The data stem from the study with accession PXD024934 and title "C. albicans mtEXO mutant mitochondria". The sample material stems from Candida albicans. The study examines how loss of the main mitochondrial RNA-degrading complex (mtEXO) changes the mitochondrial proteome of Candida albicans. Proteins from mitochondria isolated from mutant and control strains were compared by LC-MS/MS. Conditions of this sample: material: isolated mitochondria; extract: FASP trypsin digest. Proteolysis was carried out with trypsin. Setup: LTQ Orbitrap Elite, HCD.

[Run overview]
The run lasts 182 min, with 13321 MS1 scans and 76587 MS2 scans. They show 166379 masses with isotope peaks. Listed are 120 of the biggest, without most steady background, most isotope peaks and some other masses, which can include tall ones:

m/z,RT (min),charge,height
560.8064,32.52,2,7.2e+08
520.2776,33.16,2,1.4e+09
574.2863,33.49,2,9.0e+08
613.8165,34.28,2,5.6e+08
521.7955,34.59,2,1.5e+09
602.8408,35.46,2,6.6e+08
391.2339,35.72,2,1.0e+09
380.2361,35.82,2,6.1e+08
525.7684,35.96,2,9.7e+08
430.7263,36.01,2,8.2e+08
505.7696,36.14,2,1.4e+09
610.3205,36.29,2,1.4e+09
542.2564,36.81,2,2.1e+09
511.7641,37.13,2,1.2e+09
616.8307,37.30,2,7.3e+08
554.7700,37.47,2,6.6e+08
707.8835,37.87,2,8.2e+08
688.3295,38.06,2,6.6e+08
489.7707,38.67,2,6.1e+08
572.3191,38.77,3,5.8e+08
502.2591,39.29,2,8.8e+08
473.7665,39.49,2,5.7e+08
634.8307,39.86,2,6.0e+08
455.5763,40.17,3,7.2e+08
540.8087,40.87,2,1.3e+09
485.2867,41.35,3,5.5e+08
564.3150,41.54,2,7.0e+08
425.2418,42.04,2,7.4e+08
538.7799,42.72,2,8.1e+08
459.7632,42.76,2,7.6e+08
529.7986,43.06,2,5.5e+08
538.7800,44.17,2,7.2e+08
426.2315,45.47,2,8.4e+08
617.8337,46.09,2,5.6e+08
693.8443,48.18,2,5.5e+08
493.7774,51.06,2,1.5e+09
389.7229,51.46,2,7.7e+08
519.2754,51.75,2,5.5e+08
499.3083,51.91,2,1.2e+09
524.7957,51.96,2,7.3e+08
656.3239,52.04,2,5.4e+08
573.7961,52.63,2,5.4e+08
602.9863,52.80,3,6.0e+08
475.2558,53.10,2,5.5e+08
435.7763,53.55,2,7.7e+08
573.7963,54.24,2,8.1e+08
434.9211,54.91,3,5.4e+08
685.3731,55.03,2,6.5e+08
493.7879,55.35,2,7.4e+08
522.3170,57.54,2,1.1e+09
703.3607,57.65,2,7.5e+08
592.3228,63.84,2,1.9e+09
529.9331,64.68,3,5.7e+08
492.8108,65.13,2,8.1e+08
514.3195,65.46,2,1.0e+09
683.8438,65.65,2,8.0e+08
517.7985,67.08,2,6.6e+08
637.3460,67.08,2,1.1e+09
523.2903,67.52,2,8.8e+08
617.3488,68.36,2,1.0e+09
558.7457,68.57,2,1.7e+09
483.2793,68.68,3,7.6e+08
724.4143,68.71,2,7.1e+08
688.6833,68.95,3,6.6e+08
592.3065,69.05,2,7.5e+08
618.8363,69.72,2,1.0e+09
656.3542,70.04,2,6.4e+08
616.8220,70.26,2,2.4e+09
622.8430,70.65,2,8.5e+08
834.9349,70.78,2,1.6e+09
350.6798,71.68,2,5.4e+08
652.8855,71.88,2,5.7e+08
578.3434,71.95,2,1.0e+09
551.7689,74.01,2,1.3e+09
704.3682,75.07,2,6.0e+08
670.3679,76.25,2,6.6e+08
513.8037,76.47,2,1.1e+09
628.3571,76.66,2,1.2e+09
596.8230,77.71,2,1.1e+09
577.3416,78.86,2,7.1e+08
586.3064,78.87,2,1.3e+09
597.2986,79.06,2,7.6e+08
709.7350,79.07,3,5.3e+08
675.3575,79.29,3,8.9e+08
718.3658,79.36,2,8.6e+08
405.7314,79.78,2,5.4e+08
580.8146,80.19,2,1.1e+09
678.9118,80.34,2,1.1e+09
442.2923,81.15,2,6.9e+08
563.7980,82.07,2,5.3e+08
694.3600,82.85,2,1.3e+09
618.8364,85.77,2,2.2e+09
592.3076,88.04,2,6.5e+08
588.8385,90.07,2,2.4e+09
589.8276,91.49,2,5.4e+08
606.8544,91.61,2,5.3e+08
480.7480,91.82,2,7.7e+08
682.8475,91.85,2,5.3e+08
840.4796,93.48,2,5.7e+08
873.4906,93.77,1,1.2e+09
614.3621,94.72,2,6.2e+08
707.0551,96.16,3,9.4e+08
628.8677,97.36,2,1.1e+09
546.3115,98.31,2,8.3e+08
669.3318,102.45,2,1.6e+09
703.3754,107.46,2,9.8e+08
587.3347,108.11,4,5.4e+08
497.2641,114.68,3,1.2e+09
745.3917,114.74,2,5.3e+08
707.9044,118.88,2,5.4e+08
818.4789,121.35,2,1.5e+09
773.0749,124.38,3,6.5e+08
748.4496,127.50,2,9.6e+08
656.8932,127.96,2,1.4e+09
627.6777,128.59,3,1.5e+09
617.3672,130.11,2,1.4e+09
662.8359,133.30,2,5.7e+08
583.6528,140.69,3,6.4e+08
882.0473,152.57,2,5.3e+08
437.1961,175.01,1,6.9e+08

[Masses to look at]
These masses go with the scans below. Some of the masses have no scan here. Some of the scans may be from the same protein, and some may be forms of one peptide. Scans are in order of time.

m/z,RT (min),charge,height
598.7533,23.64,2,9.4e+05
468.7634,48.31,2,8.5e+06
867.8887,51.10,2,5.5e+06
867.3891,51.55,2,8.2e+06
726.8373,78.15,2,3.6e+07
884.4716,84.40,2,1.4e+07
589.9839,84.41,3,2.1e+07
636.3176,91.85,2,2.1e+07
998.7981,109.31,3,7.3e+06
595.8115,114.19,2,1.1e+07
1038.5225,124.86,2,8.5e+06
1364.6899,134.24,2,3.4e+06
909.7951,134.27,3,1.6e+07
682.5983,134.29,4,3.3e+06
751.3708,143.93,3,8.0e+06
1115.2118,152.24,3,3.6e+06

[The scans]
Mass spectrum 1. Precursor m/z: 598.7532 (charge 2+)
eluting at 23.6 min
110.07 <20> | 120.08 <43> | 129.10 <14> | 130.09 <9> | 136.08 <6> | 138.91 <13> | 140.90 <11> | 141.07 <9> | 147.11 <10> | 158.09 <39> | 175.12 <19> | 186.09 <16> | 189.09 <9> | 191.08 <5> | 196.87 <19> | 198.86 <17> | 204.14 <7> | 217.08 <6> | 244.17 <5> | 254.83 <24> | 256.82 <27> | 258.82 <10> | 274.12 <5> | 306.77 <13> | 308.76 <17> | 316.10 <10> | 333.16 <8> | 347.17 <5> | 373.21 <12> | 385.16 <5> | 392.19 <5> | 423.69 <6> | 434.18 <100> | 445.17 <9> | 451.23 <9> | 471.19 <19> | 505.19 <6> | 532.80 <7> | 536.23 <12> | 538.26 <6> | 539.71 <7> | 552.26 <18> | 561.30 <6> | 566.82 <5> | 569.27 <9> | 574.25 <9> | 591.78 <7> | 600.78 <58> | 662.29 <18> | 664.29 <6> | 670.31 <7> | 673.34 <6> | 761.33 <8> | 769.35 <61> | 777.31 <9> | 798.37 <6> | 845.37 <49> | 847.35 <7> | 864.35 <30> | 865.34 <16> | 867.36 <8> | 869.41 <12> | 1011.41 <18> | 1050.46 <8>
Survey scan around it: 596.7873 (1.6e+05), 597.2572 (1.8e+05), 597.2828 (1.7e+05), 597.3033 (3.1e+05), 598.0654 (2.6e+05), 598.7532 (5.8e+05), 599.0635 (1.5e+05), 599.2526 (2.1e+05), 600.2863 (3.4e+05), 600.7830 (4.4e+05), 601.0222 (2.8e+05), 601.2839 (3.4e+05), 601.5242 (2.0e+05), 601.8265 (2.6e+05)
Sequence: NAFSDSNNGDR
Confidence in the match: 0.99
Annotation: y1 = 175.12, y3 = 347.17, y6 = 662.29, y7 = 777.31, y8 = 864.35, y9 = 1011.41, b2 = 186.09, b3 = 333.16, a2 = 158.09, immonium F = 120.08

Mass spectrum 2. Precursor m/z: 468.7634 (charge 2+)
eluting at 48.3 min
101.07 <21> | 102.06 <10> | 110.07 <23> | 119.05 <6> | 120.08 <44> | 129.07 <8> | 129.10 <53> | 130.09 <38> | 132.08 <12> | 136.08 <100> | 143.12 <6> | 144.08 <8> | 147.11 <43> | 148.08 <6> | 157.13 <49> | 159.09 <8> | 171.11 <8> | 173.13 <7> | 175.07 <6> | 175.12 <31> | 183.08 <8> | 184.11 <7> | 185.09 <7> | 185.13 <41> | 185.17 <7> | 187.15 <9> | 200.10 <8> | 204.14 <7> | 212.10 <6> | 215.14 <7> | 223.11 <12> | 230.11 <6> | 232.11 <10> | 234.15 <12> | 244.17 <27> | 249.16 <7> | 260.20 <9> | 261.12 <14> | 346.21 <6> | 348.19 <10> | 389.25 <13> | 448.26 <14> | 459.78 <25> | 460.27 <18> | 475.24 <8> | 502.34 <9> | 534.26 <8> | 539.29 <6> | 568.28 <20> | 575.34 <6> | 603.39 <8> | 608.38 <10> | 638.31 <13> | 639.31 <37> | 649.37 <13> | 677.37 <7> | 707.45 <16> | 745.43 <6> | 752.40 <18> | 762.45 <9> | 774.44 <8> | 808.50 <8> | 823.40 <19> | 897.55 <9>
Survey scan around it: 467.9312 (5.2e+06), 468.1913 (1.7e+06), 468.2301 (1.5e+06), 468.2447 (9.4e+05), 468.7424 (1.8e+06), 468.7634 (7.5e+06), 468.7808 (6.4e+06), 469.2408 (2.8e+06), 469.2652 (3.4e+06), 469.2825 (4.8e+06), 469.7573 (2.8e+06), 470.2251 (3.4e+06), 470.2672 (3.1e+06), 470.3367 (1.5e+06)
Sequence: LALAGYNSK
Confidence in the match: 0.99
Annotation: y1 = 147.11, y2 = 234.15, y3 = 348.19, y5 = 568.28, y6 = 639.31, y7 = 752.40, b2 = 185.13, y1-H2O = 129.10, y1-NH3 = 130.09, a2 = 157.13, immonium Y = 136.08

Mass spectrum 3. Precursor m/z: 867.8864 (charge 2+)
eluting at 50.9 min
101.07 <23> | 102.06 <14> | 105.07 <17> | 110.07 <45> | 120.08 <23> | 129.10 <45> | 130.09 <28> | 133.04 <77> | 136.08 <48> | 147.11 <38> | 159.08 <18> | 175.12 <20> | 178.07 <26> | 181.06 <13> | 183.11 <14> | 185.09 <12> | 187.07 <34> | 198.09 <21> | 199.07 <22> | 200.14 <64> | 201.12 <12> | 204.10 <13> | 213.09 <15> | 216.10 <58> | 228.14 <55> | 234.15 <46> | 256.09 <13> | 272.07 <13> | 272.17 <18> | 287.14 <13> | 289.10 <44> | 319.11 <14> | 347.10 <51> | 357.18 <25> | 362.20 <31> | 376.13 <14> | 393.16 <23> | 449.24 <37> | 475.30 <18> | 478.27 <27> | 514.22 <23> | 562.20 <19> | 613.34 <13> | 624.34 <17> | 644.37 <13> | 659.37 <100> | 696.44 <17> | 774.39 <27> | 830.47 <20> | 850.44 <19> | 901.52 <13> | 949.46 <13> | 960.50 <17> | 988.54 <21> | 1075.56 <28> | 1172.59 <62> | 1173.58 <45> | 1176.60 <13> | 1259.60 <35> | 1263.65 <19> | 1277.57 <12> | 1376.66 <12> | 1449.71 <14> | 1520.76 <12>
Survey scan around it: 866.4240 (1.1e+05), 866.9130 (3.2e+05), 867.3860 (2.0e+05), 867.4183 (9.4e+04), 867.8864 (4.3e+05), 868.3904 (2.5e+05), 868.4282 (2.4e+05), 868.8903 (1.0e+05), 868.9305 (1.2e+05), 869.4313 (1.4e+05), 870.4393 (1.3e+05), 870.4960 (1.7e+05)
Sequence: DAC(+57.02)QSPDSVDPISSQK selected as M+1
Confidence in the match: 0.85
Annotation: y1 = 147.11, y3 = 362.20, y4 = 449.24, y6 = 659.37, y7 = 774.39, y9 = 960.50, y11 = 1172.59, y12 = 1259.60, b2 = 187.07, b3 = 347.10, b5 = 562.20, y1-H2O = 129.10, y1-NH3 = 130.09, a2 = 159.08, a3 = 319.11, internal C(+57.02)QS = 376.13, internal PDSVD = 514.22, immonium Q = 101.07, immonium C(cam) = 133.04

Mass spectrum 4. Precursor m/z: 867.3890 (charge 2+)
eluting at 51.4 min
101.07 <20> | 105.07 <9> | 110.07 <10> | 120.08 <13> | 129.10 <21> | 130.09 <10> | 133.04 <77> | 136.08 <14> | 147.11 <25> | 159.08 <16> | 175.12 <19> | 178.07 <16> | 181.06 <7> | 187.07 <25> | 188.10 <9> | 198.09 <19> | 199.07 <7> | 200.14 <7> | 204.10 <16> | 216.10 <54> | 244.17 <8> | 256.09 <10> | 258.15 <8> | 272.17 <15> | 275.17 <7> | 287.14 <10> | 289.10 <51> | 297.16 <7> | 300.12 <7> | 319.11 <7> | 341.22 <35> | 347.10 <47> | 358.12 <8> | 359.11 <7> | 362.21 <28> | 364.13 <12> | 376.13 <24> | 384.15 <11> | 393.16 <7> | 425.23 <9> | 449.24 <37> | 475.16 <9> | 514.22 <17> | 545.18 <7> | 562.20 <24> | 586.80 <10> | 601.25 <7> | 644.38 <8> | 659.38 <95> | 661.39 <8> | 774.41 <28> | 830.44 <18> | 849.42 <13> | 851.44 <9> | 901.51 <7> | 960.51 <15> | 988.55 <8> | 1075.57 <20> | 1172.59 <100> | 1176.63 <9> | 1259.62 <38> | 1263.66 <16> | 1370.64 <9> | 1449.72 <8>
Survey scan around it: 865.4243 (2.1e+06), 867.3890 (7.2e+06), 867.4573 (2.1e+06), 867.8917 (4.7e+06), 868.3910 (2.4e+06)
Sequence: DAC(+57.02)QSPDSVDPISSQK
Confidence in the match: 0.99
Annotation: y1 = 147.11, y2 = 275.17, y3 = 362.21, y4 = 449.24, y6 = 659.38, y7 = 774.41, y9 = 960.51, y11 = 1172.59, y11²⁺ = 586.80, y12 = 1259.62, b2 = 187.07, b3 = 347.10, b4 = 475.16, b5 = 562.20, y1-H2O = 129.10, y1-NH3 = 130.09, y2-NH3 = 258.15, y13-NH3 = 1370.64, a2 = 159.08, a3 = 319.11, internal QS-CO = 188.10, internal QS-H2O = 198.09, internal QS = 216.10, internal C(+57.02)Q = 289.10, internal SPD = 300.12, internal C(+57.02)QS-H2O = 358.12, internal C(+57.02)QS = 376.13, internal PDSVD = 514.22, immonium Q = 101.07, immonium C(cam) = 133.04

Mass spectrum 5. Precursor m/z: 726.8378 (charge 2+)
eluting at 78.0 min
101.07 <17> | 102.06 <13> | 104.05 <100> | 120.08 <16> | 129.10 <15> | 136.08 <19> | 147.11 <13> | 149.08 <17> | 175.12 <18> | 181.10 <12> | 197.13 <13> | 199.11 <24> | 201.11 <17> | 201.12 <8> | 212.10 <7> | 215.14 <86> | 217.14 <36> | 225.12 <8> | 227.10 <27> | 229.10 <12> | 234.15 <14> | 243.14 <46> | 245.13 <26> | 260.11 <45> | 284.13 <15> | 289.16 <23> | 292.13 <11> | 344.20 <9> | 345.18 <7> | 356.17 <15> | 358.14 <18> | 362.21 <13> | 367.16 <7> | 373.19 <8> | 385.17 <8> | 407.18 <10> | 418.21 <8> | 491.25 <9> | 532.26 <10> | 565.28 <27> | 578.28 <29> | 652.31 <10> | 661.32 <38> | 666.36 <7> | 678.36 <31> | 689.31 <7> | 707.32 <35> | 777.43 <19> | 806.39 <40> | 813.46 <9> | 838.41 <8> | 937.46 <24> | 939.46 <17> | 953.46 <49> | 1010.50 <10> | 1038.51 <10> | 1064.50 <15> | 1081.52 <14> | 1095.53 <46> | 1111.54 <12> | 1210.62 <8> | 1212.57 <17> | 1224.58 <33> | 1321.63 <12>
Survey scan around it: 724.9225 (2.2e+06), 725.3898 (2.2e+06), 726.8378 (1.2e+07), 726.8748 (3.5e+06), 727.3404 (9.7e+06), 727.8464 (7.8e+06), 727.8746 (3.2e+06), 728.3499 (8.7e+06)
Sequence: MPEGTC(+57.02)VIFENR
Confidence in the match: 0.99
Annotation: y1 = 175.12, y2 = 289.16, y3 = 418.21, y4 = 565.28, y5 = 678.36, y6 = 777.43, y7 = 937.46, y8 = 1038.51, y9 = 1095.53, y10 = 1224.58, y11 = 1321.63, y11²⁺ = 661.32, b2 = 229.10, b3 = 358.14, y11-H2O²⁺ = 652.31, a2 = 201.11, internal PEG = 284.13, internal C(+57.02)VI = 373.19, internal PEGT = 385.17, immonium E = 102.06, immonium M = 104.05, immonium F = 120.08

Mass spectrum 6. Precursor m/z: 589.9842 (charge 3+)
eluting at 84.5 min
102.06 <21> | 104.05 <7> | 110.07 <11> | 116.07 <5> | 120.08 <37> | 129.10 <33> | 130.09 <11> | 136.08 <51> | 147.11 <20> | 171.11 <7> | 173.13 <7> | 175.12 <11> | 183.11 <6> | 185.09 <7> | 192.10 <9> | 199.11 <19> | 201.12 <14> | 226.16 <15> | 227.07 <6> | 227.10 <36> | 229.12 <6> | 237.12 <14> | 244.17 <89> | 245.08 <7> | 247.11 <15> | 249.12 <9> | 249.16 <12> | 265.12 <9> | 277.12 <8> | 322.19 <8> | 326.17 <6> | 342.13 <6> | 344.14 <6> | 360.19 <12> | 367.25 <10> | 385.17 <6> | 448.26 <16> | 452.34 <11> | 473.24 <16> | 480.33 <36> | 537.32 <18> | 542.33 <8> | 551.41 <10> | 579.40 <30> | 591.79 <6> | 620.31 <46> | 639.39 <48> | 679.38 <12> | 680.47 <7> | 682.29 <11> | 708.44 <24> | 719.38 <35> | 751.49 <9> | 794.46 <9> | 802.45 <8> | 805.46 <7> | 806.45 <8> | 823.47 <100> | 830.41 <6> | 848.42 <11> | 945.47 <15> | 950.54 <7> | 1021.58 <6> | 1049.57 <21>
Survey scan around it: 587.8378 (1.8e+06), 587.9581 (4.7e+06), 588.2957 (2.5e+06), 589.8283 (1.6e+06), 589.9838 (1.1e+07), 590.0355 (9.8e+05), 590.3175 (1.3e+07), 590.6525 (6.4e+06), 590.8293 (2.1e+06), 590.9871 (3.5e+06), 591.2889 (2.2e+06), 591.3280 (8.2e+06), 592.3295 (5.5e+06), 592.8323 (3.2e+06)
Sequence: RPLIVEDPEVGDGFPK
Confidence in the match: 0.99
Annotation: y1 = 147.11, y2 = 244.17, y6 = 620.31, y7 = 719.38, y7²⁺ = 360.19, y8 = 848.42, y9 = 945.47, y9²⁺ = 473.24, b3 = 367.25, b4 = 480.33, b5 = 579.40, b6 = 708.44, b7 = 823.47, b9 = 1049.57, y1-H2O = 129.10, y1-NH3 = 130.09, y2-H2O = 226.16, y8-H2O = 830.41, b3-H2O²⁺ = 175.12, b7-H2O = 805.46, b7-NH3 = 806.45, a4 = 452.34, a5 = 551.41, a9 = 1021.58, internal PE-CO = 199.11, internal VE-CO = 201.12, internal PE = 227.10, internal VE = 229.12, internal ED = 245.08, internal PEV = 326.17, internal EDP = 342.13, internal VED = 344.14, immonium E = 102.06, immonium F = 120.08

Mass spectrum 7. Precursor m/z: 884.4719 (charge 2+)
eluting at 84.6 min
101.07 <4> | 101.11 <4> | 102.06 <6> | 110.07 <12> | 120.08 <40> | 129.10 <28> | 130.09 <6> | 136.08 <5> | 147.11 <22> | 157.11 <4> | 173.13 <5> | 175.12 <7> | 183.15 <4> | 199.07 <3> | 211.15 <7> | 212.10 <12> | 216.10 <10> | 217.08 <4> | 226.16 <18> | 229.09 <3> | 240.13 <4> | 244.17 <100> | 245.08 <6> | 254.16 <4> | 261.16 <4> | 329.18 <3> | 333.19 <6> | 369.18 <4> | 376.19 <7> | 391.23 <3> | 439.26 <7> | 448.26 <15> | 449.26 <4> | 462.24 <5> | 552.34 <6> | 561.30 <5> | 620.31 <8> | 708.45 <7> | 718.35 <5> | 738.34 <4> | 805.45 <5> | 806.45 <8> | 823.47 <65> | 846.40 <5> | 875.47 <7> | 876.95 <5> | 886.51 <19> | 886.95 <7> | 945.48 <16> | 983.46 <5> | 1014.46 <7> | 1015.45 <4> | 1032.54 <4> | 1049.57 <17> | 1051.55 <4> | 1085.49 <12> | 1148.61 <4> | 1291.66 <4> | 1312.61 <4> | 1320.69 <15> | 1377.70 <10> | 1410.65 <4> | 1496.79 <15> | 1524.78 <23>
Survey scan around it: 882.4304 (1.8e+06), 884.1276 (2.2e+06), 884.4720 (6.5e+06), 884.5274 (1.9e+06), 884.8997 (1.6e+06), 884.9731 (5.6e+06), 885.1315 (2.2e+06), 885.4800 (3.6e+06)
The same neutral mass as scan 6, at another charge and at about the same time. The peaks in common include scan 6's b6, b7, b9, y1, y2, y6 and y9.
Sequence: RPLIVEDPEVGDGFPK
Confidence in the match: 0.99
Annotation: y1 = 147.11, y2 = 244.17, y3 = 391.23, y4 = 448.26, y6 = 620.31, y9 = 945.48, b2 = 254.16, b6 = 708.45, b7 = 823.47, b9 = 1049.57, b10 = 1148.61, b12 = 1320.69, b13 = 1377.70, b14 = 1524.78, y1-H2O = 129.10, y1-NH3 = 130.09, y2-H2O = 226.16, y14-H2O = 1496.79, b7-H2O = 805.45, b7-NH3 = 806.45, b9-NH3 = 1032.54, parent-H2O²⁺ = 875.47, internal PL-CO = 183.15, internal PL = 211.15, internal ED-CO = 217.08, internal ED = 245.08, internal PLIVE = 552.34, immonium K = 101.11, immonium E = 102.06, immonium F = 120.08

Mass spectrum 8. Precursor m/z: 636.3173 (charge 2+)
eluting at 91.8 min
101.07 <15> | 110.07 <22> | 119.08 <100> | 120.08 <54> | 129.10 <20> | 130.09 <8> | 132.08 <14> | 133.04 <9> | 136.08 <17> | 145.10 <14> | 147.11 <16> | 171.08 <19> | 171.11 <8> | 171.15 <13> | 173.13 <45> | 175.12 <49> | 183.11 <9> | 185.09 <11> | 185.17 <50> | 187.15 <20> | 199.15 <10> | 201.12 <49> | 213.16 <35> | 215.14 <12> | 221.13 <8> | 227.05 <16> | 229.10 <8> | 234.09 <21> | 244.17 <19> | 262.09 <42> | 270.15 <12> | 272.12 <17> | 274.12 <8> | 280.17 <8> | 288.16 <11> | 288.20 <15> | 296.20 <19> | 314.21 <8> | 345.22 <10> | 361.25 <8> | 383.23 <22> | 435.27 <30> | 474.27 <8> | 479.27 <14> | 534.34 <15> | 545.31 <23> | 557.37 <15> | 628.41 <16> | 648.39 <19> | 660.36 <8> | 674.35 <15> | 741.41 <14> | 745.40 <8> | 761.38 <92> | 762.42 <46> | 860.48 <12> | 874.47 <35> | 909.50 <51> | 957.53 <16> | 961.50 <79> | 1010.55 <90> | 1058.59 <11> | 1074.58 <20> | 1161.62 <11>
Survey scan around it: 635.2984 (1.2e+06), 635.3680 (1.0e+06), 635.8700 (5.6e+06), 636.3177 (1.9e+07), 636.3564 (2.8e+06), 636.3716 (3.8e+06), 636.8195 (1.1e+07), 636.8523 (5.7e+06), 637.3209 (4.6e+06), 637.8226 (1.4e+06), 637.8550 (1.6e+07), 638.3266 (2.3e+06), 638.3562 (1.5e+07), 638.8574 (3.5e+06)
Sequence: TC(+57.02)TFNNVFLR
Confidence in the match: 0.99
Annotation: y1 = 175.12, y2 = 288.20, y3 = 435.27, y4 = 534.34, y5 = 648.39, y6 = 762.42, y7 = 909.50, y8 = 1010.55, b2 = 262.09, y6-NH3 = 745.40, a2 = 234.09, immonium F = 120.08, immonium C(cam) = 133.04

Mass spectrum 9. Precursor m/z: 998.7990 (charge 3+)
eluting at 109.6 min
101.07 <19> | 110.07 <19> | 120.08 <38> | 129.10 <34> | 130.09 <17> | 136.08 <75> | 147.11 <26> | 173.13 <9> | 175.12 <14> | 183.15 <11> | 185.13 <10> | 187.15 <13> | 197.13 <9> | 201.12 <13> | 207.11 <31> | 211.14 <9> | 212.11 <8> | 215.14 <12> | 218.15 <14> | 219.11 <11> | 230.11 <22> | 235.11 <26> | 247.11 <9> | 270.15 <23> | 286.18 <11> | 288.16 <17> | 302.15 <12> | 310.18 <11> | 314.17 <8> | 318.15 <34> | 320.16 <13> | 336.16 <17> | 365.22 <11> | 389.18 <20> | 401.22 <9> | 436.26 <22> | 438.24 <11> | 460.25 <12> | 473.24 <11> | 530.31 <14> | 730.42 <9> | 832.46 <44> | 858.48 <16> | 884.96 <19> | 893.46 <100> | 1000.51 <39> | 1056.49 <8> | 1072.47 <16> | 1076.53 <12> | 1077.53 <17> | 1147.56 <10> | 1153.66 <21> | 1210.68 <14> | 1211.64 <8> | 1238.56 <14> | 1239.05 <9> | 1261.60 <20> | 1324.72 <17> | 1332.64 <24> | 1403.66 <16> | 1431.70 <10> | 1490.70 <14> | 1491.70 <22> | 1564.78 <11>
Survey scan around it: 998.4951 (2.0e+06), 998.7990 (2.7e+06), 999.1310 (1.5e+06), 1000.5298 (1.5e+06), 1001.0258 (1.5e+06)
Sequence: AYTALTQTPITFHYDNNNEYYYYK selected as M+1
Confidence in the match: 0.90
Annotation: y1 = 147.11, y2 = 310.18, y3 = 473.24, y16²⁺ = 1072.47, b2 = 235.11, b3 = 336.16, y1-H2O = 129.10, y1-NH3 = 130.09, b3-H2O = 318.15, b4-H2O = 389.18, a2 = 207.11, internal TAL = 286.18, immonium Q = 101.07, immonium H = 110.07, immonium F = 120.08, immonium Y = 136.08

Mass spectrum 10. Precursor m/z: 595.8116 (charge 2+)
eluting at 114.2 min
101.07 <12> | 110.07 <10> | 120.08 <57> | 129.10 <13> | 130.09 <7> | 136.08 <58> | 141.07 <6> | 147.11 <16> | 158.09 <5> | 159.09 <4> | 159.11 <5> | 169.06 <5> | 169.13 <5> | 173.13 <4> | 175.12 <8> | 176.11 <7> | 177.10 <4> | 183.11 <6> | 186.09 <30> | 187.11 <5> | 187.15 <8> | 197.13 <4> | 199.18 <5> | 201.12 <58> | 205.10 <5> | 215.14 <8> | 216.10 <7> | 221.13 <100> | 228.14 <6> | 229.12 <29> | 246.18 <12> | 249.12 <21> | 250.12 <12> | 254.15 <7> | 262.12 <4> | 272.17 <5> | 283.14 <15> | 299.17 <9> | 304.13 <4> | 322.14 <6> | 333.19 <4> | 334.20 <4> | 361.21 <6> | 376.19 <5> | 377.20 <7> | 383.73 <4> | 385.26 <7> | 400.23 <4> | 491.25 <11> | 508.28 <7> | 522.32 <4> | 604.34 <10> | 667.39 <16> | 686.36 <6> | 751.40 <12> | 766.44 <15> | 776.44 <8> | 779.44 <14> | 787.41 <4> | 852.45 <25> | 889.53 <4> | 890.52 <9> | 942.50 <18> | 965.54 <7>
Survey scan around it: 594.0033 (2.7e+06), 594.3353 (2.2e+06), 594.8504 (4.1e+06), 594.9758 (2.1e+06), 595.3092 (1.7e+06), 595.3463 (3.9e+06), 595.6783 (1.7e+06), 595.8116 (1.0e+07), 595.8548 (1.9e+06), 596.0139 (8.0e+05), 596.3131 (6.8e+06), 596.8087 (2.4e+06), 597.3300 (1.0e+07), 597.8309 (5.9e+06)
Sequence: TFYGTLFDVK
Confidence in the match: 0.99
Annotation: y1 = 147.11, y2 = 246.18, y3 = 361.21, y4 = 508.28, y7 = 779.44, y8 = 942.50, b2 = 249.12, y1-H2O = 129.10, y1-NH3 = 130.09, y4-NH3 = 491.25, y5-NH3 = 604.34, a2 = 221.13, internal TL-CO = 187.15, internal TL-H2O = 197.13, internal TL = 215.14, internal YGT-H2O = 304.13, internal YGT = 322.14, internal LFD = 376.19, immonium F = 120.08, immonium Y = 136.08

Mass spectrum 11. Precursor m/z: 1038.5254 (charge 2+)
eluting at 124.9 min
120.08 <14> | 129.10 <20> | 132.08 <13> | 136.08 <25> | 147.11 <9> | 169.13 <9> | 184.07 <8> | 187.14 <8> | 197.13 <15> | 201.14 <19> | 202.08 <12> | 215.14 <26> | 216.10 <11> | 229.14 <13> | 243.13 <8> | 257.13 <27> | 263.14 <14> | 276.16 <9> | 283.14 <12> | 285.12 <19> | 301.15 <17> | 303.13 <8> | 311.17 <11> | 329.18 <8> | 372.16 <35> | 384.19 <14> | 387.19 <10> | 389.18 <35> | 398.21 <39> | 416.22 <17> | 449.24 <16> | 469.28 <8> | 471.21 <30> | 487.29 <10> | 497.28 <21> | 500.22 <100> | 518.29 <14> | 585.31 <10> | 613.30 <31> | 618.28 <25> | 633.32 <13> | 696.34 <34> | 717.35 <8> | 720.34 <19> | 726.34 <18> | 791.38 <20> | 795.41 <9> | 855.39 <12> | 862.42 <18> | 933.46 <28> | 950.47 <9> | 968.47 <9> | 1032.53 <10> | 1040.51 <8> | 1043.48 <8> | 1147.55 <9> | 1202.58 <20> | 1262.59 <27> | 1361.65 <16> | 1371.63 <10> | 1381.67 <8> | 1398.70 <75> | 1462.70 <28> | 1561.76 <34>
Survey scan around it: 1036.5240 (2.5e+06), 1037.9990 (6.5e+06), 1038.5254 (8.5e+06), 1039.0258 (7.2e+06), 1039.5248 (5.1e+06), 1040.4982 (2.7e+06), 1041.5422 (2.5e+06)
Sequence: LTNSVYPVSFLENYSTNK
Confidence in the match: 0.99
Annotation: y1 = 147.11, y4 = 449.24, y6 = 726.34, y7 = 855.39, y8 = 968.47, y10 = 1202.58, y12 = 1398.70, y13 = 1561.76, b2 = 215.14, b3 = 329.18, b4 = 416.22, y1-H2O = 129.10, y8-H2O = 950.47, y12-NH3 = 1381.67, b2-H2O = 197.13, b3-H2O = 311.17, b4-H2O = 398.21, b5-H2O = 497.28, a2 = 187.14, internal NSV-H2O = 283.14, internal TNS-H2O = 285.12, internal NSV = 301.15, internal TNS = 303.13, immonium F = 120.08, immonium Y = 136.08

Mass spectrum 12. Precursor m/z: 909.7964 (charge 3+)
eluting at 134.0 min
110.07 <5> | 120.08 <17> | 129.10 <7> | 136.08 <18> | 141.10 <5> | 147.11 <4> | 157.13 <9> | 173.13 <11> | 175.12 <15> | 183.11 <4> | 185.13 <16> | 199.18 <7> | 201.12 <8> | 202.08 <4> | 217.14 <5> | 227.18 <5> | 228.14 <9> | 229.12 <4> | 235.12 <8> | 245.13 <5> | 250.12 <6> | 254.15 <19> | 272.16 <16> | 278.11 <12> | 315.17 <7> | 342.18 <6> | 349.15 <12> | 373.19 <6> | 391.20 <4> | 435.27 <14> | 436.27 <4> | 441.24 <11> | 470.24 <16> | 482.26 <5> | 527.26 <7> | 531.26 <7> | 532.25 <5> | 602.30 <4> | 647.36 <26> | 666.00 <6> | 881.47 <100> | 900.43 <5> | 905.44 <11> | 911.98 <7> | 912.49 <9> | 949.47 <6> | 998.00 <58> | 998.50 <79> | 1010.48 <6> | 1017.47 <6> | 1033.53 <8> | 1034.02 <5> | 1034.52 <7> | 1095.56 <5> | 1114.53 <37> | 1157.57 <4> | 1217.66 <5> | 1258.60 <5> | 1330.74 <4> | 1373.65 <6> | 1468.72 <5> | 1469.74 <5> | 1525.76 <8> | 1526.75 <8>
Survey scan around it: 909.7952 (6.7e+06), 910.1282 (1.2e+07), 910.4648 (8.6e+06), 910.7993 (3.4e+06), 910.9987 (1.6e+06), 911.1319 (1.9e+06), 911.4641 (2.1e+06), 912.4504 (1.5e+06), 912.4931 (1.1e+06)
Sequence: IASINYAPPFQGPFEVDPHPDFIR
Confidence in the match: 0.99
Annotation: y1 = 175.12, y3 = 435.27, y5 = 647.36, y7 = 881.47, y7²⁺ = 441.24, y9 = 1095.56, y12 = 1468.72, y13 = 1525.76, y16²⁺ = 949.47, y17²⁺ = 998.00, b2 = 185.13, b3 = 272.16, b3-H2O = 254.15, b5-NH3 = 482.26, a2 = 157.13, internal SI-CO = 173.13, internal SI-H2O = 183.11, internal SI = 201.12, internal PF-CO = 217.14, internal IN = 228.14, internal EV = 229.12, internal PH = 235.12, internal PF = 245.13, internal NY-CO = 250.12, internal NY = 278.11, internal SIN = 315.17, internal PPF = 342.18, internal NYA = 349.15, internal PFQ = 373.19, internal INY = 391.20, internal PPFQ = 470.24, internal PPFQG = 527.26, immonium H = 110.07, immonium F = 120.08, immonium Y = 136.08, y17²⁺ M+1 = 998.50, y13 M+1 = 1526.75

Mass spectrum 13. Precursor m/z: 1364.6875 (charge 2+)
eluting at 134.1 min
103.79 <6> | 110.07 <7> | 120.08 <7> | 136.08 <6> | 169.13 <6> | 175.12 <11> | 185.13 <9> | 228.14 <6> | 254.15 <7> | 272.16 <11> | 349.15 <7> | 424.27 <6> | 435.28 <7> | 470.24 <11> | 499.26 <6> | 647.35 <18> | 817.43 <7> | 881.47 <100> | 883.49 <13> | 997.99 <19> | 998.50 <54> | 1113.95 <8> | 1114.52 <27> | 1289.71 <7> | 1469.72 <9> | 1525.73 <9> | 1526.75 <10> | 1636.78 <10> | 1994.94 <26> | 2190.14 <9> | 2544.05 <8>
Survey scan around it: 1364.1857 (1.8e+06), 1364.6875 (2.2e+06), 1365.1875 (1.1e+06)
Sequence: IASINYAPPFQGPFEVDPHPDFIR selected as M+1
Confidence in the match: 0.85
Could also be: IASIN(+0.98)YAPPFQGPFEVDPHPDFIR (0.05)
Deamidation and a 13C precursor both add about 1 Da.
Annotation for the leading candidate: y1 = 175.12, y3 = 435.28, y5 = 647.35, y7 = 881.47, y13 = 1525.73, y17 = 1994.94, y17²⁺ = 997.99, b2 = 185.13, b3 = 272.16, y14-NH3 = 1636.78, b3-H2O = 254.15, internal IN = 228.14, internal NYA = 349.15, internal PPFQ = 470.24, immonium H = 110.07, immonium F = 120.08, immonium Y = 136.08, y17²⁺ M+1 = 998.50

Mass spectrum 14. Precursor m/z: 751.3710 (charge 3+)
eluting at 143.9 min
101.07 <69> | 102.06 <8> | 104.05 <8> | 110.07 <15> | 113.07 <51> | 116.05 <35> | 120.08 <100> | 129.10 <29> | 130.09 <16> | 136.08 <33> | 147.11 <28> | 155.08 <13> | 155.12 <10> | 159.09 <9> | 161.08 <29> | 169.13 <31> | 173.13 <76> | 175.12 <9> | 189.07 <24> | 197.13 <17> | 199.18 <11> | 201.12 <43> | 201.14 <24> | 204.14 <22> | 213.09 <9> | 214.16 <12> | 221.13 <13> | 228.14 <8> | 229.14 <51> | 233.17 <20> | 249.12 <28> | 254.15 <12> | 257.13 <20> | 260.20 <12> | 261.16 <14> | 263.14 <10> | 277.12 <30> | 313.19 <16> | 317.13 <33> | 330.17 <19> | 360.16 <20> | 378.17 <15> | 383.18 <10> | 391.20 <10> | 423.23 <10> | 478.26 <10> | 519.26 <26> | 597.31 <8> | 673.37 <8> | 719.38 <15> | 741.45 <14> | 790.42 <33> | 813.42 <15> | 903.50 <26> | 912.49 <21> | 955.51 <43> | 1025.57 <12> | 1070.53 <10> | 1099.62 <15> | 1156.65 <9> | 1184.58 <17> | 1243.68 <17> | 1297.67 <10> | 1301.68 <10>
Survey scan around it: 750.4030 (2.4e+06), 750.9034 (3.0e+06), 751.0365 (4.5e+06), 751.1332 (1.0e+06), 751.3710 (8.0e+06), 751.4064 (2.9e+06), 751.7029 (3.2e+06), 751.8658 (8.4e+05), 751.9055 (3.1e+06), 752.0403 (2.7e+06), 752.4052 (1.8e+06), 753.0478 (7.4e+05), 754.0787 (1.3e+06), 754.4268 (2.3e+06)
Sequence: GMQLFETFINDPANHFEIK selected as M+1
Confidence in the match: 0.99
Annotation: y1 = 147.11, y2 = 260.20, y5 = 673.37, y8 = 955.51, y8²⁺ = 478.26, y9 = 1070.53, y10 = 1184.58, y11 = 1297.67, b2 = 189.07, b3 = 317.13, y1-H2O = 129.10, y1-NH3 = 130.09, a2 = 161.08, internal FET-H2O = 360.16, internal FET = 378.17, immonium Q = 101.07, immonium E = 102.06, immonium M = 104.05, immonium H = 110.07, immonium F = 120.08

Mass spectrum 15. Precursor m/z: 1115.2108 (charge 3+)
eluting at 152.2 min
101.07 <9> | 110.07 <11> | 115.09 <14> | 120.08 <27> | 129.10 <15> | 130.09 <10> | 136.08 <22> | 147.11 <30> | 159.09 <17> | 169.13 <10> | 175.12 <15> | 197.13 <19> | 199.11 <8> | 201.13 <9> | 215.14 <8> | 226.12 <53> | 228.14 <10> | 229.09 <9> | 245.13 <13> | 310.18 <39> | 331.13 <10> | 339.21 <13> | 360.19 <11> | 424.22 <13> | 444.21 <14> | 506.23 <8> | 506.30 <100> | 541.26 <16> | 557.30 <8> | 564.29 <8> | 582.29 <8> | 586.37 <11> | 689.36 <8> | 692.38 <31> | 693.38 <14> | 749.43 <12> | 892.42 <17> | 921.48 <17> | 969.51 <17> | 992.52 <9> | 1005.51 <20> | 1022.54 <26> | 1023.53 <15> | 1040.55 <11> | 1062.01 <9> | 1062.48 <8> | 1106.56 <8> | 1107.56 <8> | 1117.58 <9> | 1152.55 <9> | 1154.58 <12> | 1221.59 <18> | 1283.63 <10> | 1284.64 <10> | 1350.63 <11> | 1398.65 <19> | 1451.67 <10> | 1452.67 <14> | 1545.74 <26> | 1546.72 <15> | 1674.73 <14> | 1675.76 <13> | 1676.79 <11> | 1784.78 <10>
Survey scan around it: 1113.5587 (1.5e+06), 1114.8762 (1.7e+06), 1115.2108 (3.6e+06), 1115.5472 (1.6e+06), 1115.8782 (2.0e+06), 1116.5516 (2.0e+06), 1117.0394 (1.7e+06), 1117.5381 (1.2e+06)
Sequence: YGLTFVNNIPTPQISDMTEDNATQWPVYK selected as M+1
Confidence in the match: 0.90
Could also be: YGLTFVNNIPTPQ(+0.98)ISDMTEDNATQWPVYK (0.05)
Deamidation and a 13C precursor both add about 1 Da.
Annotation for the leading candidate: y1 = 147.11, y2 = 310.18, y4 = 506.30, y5 = 692.38, y7 = 921.48, y8 = 992.52, y9 = 1106.56, y10 = 1221.59, y11 = 1350.63, y12 = 1451.67, y15 = 1784.78, y18²⁺ = 1062.01, b5 = 582.29, b9 = 1022.54, y1-H2O = 129.10, y1-NH3 = 130.09, y20-NH3²⁺ = 1152.55, b5-H2O = 564.29, b8-NH3 = 892.42, b9-NH3 = 1005.51, internal PV-CO = 169.13, internal PV = 197.13, internal PT = 199.11, internal IS = 201.13, internal LT = 215.14, internal PQ = 226.12, internal NI = 228.14, internal NN = 229.09, internal PQI = 339.21, internal PVY = 360.19, internal PTPQ = 424.22, internal QISD = 444.21, internal PQISD = 541.26, immonium Q = 101.07, immonium F = 120.08, immonium Y = 136.08, immonium W = 159.09, y9 M+1 = 1107.56, y12 M+1 = 1452.67

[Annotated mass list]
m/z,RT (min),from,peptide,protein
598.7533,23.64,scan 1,NAFSDSNNGDR,TauD/TfdA-like domain-containing protein (A0A1D8PRK5)
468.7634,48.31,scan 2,LALAGYNSK,TauD/TfdA-like domain-containing protein (A0A1D8PRK5)
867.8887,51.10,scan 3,DAC(+57.02)QSPDSVDPISSQK selected as M+1,TauD/TfdA-like domain-containing protein (A0A1D8PRK5)
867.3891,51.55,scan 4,DAC(+57.02)QSPDSVDPISSQK,TauD/TfdA-like domain-containing protein (A0A1D8PRK5)
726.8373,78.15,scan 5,MPEGTC(+57.02)VIFENR,TauD/TfdA-like domain-containing protein (A0A1D8PRK5)
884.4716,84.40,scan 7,RPLIVEDPEVGDGFPK,TauD/TfdA-like domain-containing protein (A0A1D8PRK5)
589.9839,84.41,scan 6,RPLIVEDPEVGDGFPK,TauD/TfdA-like domain-containing protein (A0A1D8PRK5)
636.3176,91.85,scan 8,TC(+57.02)TFNNVFLR,TauD/TfdA-like domain-containing protein (A0A1D8PRK5)
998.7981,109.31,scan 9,AYTALTQTPITFHYDNNNEYYYYK selected as M+1,TauD/TfdA-like domain-containing protein (A0A1D8PRK5)
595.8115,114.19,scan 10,TFYGTLFDVK,TauD/TfdA-like domain-containing protein (A0A1D8PRK5)
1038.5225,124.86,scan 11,LTNSVYPVSFLENYSTNK,TauD/TfdA-like domain-containing protein (A0A1D8PRK5)
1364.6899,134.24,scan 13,IASINYAPPFQGPFEVDPHPDFIR selected as M+1,TauD/TfdA-like domain-containing protein (A0A1D8PRK5)
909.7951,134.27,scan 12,IASINYAPPFQGPFEVDPHPDFIR,TauD/TfdA-like domain-containing protein (A0A1D8PRK5)
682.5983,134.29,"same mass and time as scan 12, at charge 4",IASINYAPPFQGPFEVDPHPDFIR,TauD/TfdA-like domain-containing protein (A0A1D8PRK5)
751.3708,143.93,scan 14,GMQLFETFINDPANHFEIK selected as M+1,TauD/TfdA-like domain-containing protein (A0A1D8PRK5)
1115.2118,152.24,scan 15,YGLTFVNNIPTPQISDMTEDNATQWPVYK selected as M+1,TauD/TfdA-like domain-containing protein (A0A1D8PRK5)

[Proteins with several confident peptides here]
- Scans 1, 2, 3, 4, 5, 6, 7, 8, 9, 10, 11, 12, 13, 14 and 15: 12 peptides of TauD/TfdA-like domain-containing protein (CAALFM_C704310CA, A0A1D8PRK5). These scans cover residues 15-23, 33-58, 92-109, 158-186, 197-206, 271-365 and 372-382 of its 407 residues.